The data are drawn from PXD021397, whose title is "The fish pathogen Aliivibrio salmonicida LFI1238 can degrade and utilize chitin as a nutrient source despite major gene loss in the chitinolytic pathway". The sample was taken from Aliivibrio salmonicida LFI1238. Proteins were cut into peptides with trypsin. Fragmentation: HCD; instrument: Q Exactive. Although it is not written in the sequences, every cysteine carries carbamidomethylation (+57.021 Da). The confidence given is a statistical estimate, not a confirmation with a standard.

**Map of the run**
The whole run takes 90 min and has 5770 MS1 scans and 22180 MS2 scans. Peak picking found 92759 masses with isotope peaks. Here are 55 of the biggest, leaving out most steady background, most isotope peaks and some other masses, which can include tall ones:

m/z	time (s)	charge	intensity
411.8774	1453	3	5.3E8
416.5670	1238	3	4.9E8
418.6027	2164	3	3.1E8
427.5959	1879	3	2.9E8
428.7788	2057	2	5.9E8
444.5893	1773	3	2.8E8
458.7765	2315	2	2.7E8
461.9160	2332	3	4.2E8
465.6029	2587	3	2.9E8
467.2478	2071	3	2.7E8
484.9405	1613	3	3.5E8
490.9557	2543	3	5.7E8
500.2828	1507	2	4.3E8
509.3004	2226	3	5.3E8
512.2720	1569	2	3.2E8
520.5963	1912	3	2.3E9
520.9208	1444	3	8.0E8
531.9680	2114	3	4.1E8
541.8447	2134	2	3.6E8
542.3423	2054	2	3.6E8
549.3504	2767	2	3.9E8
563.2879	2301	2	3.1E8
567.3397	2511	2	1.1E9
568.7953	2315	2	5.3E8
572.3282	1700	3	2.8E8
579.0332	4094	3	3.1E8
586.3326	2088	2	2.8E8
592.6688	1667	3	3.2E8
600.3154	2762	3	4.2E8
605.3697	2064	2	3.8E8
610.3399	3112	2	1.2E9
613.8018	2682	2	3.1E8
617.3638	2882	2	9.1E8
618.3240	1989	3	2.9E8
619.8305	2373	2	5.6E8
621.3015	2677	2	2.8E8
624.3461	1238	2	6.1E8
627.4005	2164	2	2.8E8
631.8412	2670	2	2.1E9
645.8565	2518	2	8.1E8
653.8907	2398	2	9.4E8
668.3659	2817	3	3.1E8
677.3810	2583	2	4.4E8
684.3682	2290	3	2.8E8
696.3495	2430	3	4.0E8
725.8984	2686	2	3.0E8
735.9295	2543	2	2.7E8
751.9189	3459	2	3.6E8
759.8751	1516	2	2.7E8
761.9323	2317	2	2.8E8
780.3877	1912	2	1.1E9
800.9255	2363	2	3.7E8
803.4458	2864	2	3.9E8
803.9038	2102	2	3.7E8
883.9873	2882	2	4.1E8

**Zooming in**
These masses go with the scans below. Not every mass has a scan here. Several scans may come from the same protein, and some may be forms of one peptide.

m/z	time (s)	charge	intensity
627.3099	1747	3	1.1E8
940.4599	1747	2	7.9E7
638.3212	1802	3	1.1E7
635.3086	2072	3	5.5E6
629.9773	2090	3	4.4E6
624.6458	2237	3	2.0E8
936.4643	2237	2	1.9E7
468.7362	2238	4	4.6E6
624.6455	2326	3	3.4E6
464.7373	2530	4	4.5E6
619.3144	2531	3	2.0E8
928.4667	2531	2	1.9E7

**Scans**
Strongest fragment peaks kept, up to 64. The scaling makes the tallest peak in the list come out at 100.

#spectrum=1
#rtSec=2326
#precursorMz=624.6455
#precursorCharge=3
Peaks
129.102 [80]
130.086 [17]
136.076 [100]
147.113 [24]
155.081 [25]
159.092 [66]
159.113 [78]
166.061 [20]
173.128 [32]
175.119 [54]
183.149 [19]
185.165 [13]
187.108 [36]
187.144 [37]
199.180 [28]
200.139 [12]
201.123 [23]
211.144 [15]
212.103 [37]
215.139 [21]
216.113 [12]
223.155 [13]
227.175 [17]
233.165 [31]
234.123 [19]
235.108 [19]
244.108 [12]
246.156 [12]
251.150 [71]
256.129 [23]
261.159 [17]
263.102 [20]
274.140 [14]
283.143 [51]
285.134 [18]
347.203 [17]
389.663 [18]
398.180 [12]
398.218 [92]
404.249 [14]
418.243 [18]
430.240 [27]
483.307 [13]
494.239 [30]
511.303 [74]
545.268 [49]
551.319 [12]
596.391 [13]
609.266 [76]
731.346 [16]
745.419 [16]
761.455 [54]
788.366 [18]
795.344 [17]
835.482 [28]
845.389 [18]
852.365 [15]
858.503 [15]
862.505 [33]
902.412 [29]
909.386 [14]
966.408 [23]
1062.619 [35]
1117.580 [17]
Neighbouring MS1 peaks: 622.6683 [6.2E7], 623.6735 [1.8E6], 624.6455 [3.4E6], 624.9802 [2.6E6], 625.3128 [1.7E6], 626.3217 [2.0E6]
Leading candidate: IHFIIPGGAGGGWDM(ox)TAR (firm)
Source protein: Exported protein (VSAL_I2192, B6EIK7)
Peak annotations: {"159.092": "immonium W", "175.119": "y1", "212.103": "int PGG", "223.155": "a2", "246.156": "y2", "251.150": "b2", "347.203": "y3", "389.663": "y6-NH3++", "398.180": "y6++", "398.218": "b3", "418.243": "b8++", "430.240": "y4-CH4SO", "483.307": "a4", "494.239": "y4", "511.303": "b4", "545.268": "y5-CH4SO", "609.266": "y5", "731.346": "y6-CH4SO", "788.366": "y7-CH4SO", "795.344": "y6", "835.482": "b8", "845.389": "y8-CH4SO", "852.365": "y7", "902.412": "y9-CH4SO", "909.386": "y8", "966.408": "y9"}
Likely also present: SVSITPIFTGVK [z=2] - y1 147.113, b2 187.108, b3 274.140, y4 404.249, y5 551.319, y7 761.455, y8 862.505, y10 1062.619

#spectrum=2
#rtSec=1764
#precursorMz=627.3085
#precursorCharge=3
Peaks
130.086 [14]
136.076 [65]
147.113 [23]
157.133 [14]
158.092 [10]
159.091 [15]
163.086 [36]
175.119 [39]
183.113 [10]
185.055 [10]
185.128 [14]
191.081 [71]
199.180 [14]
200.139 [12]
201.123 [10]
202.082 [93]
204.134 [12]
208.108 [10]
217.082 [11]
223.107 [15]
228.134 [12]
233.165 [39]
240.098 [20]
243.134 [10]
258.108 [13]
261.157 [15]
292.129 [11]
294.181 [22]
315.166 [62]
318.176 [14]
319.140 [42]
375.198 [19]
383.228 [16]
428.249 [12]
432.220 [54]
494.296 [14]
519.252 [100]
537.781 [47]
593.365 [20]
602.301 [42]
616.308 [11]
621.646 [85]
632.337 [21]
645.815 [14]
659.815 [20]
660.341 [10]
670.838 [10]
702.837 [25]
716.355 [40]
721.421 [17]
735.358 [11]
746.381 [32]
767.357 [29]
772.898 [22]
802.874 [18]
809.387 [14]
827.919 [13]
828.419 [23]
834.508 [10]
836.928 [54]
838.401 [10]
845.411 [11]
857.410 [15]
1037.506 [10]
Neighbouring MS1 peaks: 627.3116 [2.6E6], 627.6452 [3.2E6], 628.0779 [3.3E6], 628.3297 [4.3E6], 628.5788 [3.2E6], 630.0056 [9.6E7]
Leading candidate: SNLIEQASYQNLSGGGGGK (firm)
Source protein: Exported protein (VSAL_I2192, B6EIK7)
Peak annotations: {"130.086": "y1-NH3", "136.076": "immonium Y", "147.113": "y1", "183.113": "int LS-H2O", "185.055": "b2-NH3", "200.139": "int NL-CO", "201.123": "int LS", "202.082": "b2", "204.134": "y2", "228.134": "int NL", "240.098": "int EQ-H2O", "243.134": "int IE", "258.108": "int EQ", "261.157": "y3", "292.129": "int YQ", "315.166": "b3", "318.176": "y4", "375.198": "y5", "428.249": "b4", "432.220": "y6", "519.252": "y7", "632.337": "y8", "746.381": "y9", "857.410": "y10-NH3", "1037.506": "y11"}
Likely also present: IAM(ox)PHARPEDGVNEAALQVTVFK [z=4] - b2 185.128, y2 294.181, y4 494.296, y5 593.365, y6 721.421, y7 834.508

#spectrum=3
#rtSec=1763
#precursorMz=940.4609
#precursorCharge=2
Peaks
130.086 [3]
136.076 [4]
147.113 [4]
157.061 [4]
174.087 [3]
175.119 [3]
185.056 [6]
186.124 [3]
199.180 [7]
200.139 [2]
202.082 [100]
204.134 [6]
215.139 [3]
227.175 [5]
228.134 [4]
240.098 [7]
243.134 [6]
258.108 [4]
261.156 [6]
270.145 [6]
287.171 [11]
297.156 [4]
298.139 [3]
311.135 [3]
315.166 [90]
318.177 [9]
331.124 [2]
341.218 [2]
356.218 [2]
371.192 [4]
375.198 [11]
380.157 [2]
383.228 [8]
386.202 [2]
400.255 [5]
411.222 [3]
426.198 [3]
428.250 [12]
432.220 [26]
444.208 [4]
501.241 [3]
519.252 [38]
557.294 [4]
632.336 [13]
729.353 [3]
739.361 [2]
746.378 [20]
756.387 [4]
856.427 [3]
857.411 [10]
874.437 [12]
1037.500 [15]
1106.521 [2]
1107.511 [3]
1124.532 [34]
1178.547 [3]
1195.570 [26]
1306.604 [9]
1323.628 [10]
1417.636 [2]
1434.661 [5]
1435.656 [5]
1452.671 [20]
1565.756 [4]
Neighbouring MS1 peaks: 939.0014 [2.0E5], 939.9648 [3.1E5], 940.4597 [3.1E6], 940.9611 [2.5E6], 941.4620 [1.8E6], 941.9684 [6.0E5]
The same neutral mass as scan 2, at another charge and at about the same time. Shared peaks include scan 2's y3, y4, y5, y6, y7, y8, y9 and y11.
Leading candidate: SNLIEQASYQNLSGGGGGK (firm)
Source protein: Exported protein (VSAL_I2192, B6EIK7)
Peak annotations: {"130.086": "y1-NH3", "136.076": "immonium Y", "147.113": "y1", "174.087": "a2", "185.056": "b2-NH3", "186.124": "y2-H2O", "199.180": "int LI-CO", "200.139": "int NL-CO", "202.082": "b2", "204.134": "y2", "215.139": "int IE-CO", "227.175": "int LI", "228.134": "int NL", "240.098": "int EQ-H2O", "243.134": "int IE", "258.108": "int EQ", "261.156": "y3", "287.171": "a3", "297.156": "b3-H2O", "298.139": "b3-NH3", "315.166": "b3", "318.177": "y4", "341.218": "int NLI", "356.218": "int LIE", "371.192": "int IEQ", "375.198": "y5", "400.255": "a4", "411.222": "b4-NH3", "428.250": "b4", "432.220": "y6", "501.241": "y7-H2O", "519.252": "y7", "557.294": "b5", "632.336": "y8", "729.353": "y9-NH3", "739.361": "b7-NH3", "746.378": "y9", "756.387": "b7", "856.427": "y10-H2O", "857.411": "y10-NH3", "874.437": "y10", "1037.500": "y11", "1106.521": "y12-H2O", "1107.511": "y12-NH3", "1124.532": "y12", "1178.547": "y13-NH3", "1195.570": "y13", "1306.604": "y14-NH3", "1323.628": "y14", "1434.661": "y15-H2O", "1435.656": "y15-NH3", "1452.671": "y15", "1565.756": "y16"}

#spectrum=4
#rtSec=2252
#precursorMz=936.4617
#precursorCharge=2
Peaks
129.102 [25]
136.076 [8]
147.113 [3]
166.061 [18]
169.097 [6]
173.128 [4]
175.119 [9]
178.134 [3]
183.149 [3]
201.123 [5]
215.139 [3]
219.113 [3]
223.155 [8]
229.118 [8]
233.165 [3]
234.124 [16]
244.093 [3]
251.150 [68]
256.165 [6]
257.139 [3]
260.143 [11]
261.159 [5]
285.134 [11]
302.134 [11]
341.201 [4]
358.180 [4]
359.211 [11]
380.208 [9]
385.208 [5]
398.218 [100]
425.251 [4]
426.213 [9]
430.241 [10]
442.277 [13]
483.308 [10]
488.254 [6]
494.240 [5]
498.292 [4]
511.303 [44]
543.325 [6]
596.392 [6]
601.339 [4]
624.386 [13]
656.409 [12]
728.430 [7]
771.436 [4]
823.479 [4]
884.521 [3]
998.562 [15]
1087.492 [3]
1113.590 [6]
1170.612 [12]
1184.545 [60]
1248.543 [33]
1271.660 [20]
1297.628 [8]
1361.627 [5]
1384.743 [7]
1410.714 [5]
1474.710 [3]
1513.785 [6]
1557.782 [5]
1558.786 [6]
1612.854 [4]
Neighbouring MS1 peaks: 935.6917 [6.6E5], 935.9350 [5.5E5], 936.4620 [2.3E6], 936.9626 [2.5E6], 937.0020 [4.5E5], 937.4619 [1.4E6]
The same neutral mass as scan 1, in a different charge state. Shared peaks include scan 1's b2, b3, b4, y1 and y4.
Leading candidate: IHFIIPGGAGGGWDM(ox)TAR (good)
Source protein: Exported protein (VSAL_I2192, B6EIK7)
Peak annotations: {"175.119": "y1", "223.155": "a2", "233.165": "int FI-CO", "251.150": "b2", "257.139": "int HF-CO", "261.159": "int FI", "285.134": "int HF", "380.208": "b3-H2O", "398.218": "b3", "430.241": "y4-CH4SO", "483.308": "a4", "494.240": "y4", "511.303": "b4", "596.392": "a5", "624.386": "b5", "1087.492": "y12-CH4SO", "1184.545": "y13-CH4SO", "1248.543": "y13", "1297.628": "y14-CH4SO", "1361.627": "y14", "1410.714": "y15-CH4SO", "1474.710": "y15", "1557.782": "y16-CH4SO", "1558.786": "y16-CH4SO M+1"}

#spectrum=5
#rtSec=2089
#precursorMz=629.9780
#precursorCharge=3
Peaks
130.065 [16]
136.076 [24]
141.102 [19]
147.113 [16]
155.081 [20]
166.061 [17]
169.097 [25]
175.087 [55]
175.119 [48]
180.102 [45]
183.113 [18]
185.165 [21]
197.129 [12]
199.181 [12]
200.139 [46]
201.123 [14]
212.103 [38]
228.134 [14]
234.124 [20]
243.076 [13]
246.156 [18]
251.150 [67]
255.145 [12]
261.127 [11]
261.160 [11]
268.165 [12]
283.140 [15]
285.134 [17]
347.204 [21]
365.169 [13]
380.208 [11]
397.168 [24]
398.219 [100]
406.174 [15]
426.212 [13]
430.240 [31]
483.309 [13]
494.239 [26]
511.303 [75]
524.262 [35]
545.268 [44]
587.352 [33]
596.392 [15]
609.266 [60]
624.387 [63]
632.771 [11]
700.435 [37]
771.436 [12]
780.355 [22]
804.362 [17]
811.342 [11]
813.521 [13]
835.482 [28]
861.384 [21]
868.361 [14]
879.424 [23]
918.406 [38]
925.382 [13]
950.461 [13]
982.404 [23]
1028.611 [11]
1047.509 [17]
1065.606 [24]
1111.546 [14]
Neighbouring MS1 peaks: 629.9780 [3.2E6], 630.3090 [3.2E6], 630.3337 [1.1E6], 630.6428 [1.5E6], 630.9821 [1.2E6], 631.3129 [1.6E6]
Relative to scan 1, the neutral mass is about 16.00 Da heavier. The peaks in common include that scan's b3, b4, b8, y1, y2, y3, y4 and y5. Shifted by that mass, divided by the ion's charge: that scan's y6 to 811.342, y6++ to 406.174, y7 to 868.361, y8 to 925.382, y9 to 982.404.
Leading candidate: IHFIIPGGAGGGW(ox)DM(ox)TAR (good)
Source protein: Exported protein (VSAL_I2192, B6EIK7)
Peak annotations: {"155.081": "int PG", "175.119": "y1", "212.103": "int PGG", "246.156": "y2", "251.150": "b2", "261.160": "int FI", "268.165": "int IPG", "283.140": "int PGGA", "285.134": "int HF", "347.204": "y3", "380.208": "b3-H2O", "397.168": "y6-H2O++", "398.219": "b3", "406.174": "y6++", "430.240": "y4-CH4SO", "483.309": "a4", "494.239": "y4", "511.303": "b4", "545.268": "y5-CH4SO", "596.392": "a5", "609.266": "y5", "624.387": "b5", "632.771": "y13++", "804.362": "y7-CH4SO", "811.342": "y6", "835.482": "b8", "861.384": "y8-CH4SO", "868.361": "y7", "918.406": "y9-CH4SO", "925.382": "y8", "982.404": "y9"}

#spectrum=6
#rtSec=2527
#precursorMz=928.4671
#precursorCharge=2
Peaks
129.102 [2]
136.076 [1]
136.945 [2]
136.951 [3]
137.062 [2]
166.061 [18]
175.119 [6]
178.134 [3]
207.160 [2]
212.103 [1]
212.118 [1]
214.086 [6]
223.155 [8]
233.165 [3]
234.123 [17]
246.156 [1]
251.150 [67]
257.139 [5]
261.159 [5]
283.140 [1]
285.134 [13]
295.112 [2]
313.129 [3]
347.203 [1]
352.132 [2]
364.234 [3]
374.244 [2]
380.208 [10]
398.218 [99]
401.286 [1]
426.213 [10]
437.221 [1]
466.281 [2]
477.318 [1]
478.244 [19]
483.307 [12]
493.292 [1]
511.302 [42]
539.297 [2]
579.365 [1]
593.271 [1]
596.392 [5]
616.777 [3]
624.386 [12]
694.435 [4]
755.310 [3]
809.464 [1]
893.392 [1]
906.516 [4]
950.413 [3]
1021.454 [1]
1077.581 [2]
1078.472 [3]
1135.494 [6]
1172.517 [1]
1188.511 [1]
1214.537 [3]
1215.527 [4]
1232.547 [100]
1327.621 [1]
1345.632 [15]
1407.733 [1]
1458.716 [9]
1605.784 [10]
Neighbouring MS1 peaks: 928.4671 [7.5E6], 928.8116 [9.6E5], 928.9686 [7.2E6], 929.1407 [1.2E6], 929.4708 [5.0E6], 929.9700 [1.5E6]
Against scan 4, the neutral mass is about 15.99 Da lighter. The peaks in common include scan 4's b2, b3, b4, b5 and y1. Shifted by that mass: scan 4's y4 to 478.244, y13 to 1232.547, y14 to 1345.632, y15 to 1458.716.
Leading candidate: IHFIIPGGAGGGWDMTAR (firm)
Source protein: Exported protein (VSAL_I2192, B6EIK7)
Peak annotations: {"175.119": "y1", "212.103": "int PGG", "223.155": "a2", "233.165": "int FI-CO", "246.156": "y2", "251.150": "b2", "257.139": "int HF-CO", "261.159": "int FI", "283.140": "int PGGA", "285.134": "int HF", "347.203": "y3", "374.244": "int FII", "380.208": "b3-H2O", "398.218": "b3", "478.244": "y4", "483.307": "a4", "493.292": "b4-H2O", "511.302": "b4", "539.297": "b12++", "593.271": "y5", "596.392": "a5", "616.777": "y13++", "624.386": "b5", "893.392": "y8", "906.516": "b9", "950.413": "y9", "1021.454": "y10", "1077.581": "b12", "1078.472": "y11", "1135.494": "y12", "1214.537": "y13-H2O", "1215.527": "y13-NH3", "1232.547": "y13", "1327.621": "y14-H2O", "1345.632": "y14", "1458.716": "y15", "1605.784": "y16"}

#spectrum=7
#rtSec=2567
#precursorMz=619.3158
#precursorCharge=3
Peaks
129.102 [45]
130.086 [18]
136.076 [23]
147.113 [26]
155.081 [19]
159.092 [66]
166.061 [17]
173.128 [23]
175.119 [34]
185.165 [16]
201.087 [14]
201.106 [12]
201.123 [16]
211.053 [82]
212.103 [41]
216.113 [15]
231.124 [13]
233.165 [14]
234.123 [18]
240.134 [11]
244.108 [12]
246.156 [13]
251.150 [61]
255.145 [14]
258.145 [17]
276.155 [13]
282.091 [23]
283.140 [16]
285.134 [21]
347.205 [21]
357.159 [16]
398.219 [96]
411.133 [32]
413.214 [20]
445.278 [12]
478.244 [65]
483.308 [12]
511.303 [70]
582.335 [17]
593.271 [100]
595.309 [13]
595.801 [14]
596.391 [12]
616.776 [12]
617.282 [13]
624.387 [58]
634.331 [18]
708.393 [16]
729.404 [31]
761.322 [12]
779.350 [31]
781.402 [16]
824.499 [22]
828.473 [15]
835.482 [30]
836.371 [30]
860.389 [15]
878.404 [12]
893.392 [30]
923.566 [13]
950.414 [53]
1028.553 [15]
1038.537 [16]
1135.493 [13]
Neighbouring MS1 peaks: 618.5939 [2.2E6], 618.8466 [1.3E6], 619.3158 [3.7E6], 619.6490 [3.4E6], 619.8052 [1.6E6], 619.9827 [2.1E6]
The same neutral mass as scan 6, in a different charge state. Shared peaks include scan 6's y2, y3, y4, y5, y8, y9, y12 and y13++.
Leading candidate: IHFIIPGGAGGGWDMTAR (firm)
Source protein: Exported protein (VSAL_I2192, B6EIK7)
Peak annotations: {"155.081": "int PG", "159.092": "immonium W", "175.119": "y1", "212.103": "int PGG", "216.113": "int GW-CO", "244.108": "int GW", "246.156": "y2", "251.150": "b2", "283.140": "int PGGA", "285.134": "int HF", "347.205": "y3", "398.219": "b3", "478.244": "y4", "483.308": "a4", "511.303": "b4", "593.271": "y5", "596.391": "a5", "616.776": "y13++", "617.282": "y13++ M+1", "624.387": "b5", "779.350": "y6", "835.482": "b8", "836.371": "y7", "893.392": "y8", "950.414": "y9", "1135.493": "y12"}

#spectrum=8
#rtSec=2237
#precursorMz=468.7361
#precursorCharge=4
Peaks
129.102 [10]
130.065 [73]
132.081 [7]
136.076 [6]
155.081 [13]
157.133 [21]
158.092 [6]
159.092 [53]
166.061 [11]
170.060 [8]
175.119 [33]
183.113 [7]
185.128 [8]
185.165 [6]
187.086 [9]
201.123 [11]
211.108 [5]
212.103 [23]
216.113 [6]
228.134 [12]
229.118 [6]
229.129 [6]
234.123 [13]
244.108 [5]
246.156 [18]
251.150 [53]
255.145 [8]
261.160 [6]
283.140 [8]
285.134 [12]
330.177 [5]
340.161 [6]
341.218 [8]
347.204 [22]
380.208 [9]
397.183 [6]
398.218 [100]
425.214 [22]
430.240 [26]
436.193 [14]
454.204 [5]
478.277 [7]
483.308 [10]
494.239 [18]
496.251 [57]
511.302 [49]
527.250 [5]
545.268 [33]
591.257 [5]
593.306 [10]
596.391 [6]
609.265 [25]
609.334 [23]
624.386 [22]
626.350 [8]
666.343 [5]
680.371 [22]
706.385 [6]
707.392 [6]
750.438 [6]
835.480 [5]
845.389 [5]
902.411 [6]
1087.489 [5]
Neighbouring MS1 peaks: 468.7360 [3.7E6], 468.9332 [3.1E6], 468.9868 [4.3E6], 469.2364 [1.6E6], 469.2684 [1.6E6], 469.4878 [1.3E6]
The same neutral mass as scan 1, in a different charge state. Recurring here: that scan's b3, b4, b8, y1, y2, y3, y4 and y5.
Leading candidate: IHFIIPGGAGGGWDM(ox)TAR (firm)
Source protein: Exported protein (VSAL_I2192, B6EIK7)
Peak annotations: {"155.081": "int PG", "158.092": "y1-NH3", "159.092": "immonium W", "175.119": "y1", "212.103": "int PGG", "216.113": "int GW-CO", "229.129": "y2-NH3", "244.108": "int GW", "246.156": "y2", "251.150": "b2", "261.160": "int FI", "283.140": "int PGGA", "285.134": "int HF", "330.177": "y3-NH3", "340.161": "int PGGAG", "347.204": "y3", "380.208": "b3-H2O", "397.183": "int PGGAGG", "398.218": "b3", "430.240": "y4-CH4SO", "483.308": "a4", "494.239": "y4", "511.302": "b4", "545.268": "y5-CH4SO", "591.257": "y5-H2O", "596.391": "a5", "609.265": "y5", "624.386": "b5", "835.480": "b8", "845.389": "y8-CH4SO", "902.411": "y9-CH4SO", "1087.489": "y12-CH4SO"}
Likely also present: VQLVEGVALASYR [z=3] - b2 228.134, b3 341.218, y3 425.214, y4 496.251, y5 609.334, b6 626.350, y6 680.371

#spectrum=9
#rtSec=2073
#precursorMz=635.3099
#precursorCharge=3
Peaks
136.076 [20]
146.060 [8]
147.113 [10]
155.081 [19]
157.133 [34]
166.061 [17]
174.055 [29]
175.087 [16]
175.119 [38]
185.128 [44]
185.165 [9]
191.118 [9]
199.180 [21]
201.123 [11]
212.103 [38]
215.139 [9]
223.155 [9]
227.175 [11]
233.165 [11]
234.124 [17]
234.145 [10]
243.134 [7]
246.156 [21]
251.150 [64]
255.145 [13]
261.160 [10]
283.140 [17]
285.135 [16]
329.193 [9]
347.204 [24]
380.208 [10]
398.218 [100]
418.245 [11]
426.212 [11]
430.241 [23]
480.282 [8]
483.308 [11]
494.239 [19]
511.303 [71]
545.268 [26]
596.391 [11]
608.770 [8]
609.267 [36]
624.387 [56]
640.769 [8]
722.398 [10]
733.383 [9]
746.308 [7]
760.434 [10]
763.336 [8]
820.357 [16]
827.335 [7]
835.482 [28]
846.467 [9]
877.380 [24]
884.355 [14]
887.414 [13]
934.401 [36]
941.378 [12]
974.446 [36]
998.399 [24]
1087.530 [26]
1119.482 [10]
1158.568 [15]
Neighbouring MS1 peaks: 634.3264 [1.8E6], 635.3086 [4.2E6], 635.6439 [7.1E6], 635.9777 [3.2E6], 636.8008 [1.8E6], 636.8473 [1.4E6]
Against scan 5, the neutral mass is about 16.00 Da heavier. The peaks in common include that scan's b4, b5, b8, y1, y2, y3, y4 and y5. Moved by the same mass, divided by the ion's charge: that scan's y6 to 827.335, y7 to 884.355, y8 to 941.378, y9 to 998.399, y13++ to 640.769.
Leading candidate: IHFIIPGGAGGGW(diox)DM(ox)TAR (good)
Source protein: Exported protein (VSAL_I2192, B6EIK7)
Peak annotations: {"155.081": "int PG", "175.119": "y1", "199.180": "int II-CO", "212.103": "int PGG", "223.155": "a2", "227.175": "int II", "233.165": "int FI-CO", "246.156": "y2", "251.150": "b2", "261.160": "int FI", "283.140": "int PGGA", "285.135": "int HF", "329.193": "y3-H2O", "347.204": "y3", "380.208": "b3-H2O", "398.218": "b3", "418.245": "b8++", "430.241": "y4-CH4SO", "483.308": "a4", "494.239": "y4", "511.303": "b4", "545.268": "y5-CH4SO", "596.391": "a5", "608.770": "y13-CH4SO++", "609.267": "y5", "624.387": "b5", "640.769": "y13++", "763.336": "y6-CH4SO", "820.357": "y7-CH4SO", "827.335": "y6", "835.482": "b8", "877.380": "y8-CH4SO", "884.355": "y7", "934.401": "y9-CH4SO", "941.378": "y8", "998.399": "y9", "1119.482": "y12-CH4SO"}

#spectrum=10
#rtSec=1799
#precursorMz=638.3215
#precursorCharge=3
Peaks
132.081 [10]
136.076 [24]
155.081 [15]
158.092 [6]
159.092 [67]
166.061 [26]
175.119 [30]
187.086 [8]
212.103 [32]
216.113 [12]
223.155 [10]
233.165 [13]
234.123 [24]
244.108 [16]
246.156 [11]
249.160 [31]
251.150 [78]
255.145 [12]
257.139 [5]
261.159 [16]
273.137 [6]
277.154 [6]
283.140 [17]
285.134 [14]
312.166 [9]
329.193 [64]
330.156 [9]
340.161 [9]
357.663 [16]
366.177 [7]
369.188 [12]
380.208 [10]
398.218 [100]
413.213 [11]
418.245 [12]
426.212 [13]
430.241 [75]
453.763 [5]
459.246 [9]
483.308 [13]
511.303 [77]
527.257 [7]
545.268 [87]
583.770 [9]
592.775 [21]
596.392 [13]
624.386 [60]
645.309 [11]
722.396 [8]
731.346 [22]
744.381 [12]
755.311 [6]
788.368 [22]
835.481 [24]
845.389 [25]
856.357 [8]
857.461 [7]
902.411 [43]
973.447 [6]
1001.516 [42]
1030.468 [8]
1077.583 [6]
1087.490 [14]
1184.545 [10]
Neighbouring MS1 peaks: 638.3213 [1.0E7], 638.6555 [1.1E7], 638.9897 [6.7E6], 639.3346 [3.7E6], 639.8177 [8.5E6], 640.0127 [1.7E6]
Leading candidate: unidentified

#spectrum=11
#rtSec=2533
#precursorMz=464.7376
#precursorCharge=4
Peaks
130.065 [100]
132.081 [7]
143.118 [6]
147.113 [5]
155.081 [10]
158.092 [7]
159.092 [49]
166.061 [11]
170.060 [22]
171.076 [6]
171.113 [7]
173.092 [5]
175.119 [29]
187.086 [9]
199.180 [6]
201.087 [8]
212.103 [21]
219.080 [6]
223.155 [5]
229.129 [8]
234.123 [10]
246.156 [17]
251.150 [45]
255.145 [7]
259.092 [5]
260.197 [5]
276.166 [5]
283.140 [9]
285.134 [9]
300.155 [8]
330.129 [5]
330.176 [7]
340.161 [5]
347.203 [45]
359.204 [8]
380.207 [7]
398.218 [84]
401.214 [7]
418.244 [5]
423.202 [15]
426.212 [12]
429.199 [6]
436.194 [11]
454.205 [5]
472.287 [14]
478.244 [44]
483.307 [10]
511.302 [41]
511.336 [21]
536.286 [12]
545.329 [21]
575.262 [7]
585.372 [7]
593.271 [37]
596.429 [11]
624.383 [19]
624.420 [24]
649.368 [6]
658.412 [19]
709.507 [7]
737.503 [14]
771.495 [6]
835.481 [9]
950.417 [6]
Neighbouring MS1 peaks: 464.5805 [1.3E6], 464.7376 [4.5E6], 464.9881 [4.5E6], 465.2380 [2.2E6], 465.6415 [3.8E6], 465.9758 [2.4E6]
Same neutral mass as scan 6, at another charge and at about the same time. Recurring here: scan 6's b4, b5, y1, y2, y3, y4, y5 and y9.
Leading candidate: IHFIIPGGAGGGWDMTAR (firm)
Source protein: Exported protein (VSAL_I2192, B6EIK7)
Peak annotations: {"155.081": "int PG", "158.092": "y1-NH3", "159.092": "immonium W", "173.092": "int TA", "175.119": "y1", "212.103": "int PGG", "223.155": "a2", "229.129": "y2-NH3", "246.156": "y2", "251.150": "b2", "283.140": "int PGGA", "285.134": "int HF", "330.176": "y3-NH3", "340.161": "int PGGAG", "347.203": "y3", "380.207": "b3-H2O", "398.218": "b3", "418.244": "b8++", "478.244": "y4", "483.307": "a4", "511.302": "b4", "575.262": "y5-H2O", "593.271": "y5", "624.383": "b5", "835.481": "b8", "950.417": "y9"}
Likely also present: RVVVGLLLGEVIK [z=3] - y1 147.113, y2 260.197, b5 511.336, y5 545.329, b6 624.420, y6 658.412, b7 737.503, y7 771.495

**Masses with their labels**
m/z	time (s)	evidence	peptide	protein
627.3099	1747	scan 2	SNLIEQASYQNLSGGGGGK	Exported protein (B6EIK7)
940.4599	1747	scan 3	SNLIEQASYQNLSGGGGGK	Exported protein (B6EIK7)
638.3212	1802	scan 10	no label	-
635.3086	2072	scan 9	IHFIIPGGAGGGW(diox)DM(ox)TAR	Exported protein (B6EIK7)
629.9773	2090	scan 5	IHFIIPGGAGGGW(ox)DM(ox)TAR	Exported protein (B6EIK7)
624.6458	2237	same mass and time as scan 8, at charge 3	IHFIIPGGAGGGWDM(ox)TAR	Exported protein (B6EIK7)
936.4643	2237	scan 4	IHFIIPGGAGGGWDM(ox)TAR	Exported protein (B6EIK7)
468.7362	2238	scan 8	IHFIIPGGAGGGWDM(ox)TAR	Exported protein (B6EIK7)
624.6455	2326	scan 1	IHFIIPGGAGGGWDM(ox)TAR	Exported protein (B6EIK7)
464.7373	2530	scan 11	IHFIIPGGAGGGWDMTAR	Exported protein (B6EIK7)
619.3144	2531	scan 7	IHFIIPGGAGGGWDMTAR	Exported protein (B6EIK7)
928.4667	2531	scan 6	IHFIIPGGAGGGWDMTAR	Exported protein (B6EIK7)

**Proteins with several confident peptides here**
- Scans 1, 2, 3, 4, 5, 6, 7, 8, 9 and 11: 2 peptides of Exported protein (VSAL_I2192, B6EIK7). These scans cover residues 35-52 and 61-79 of its 328 residues.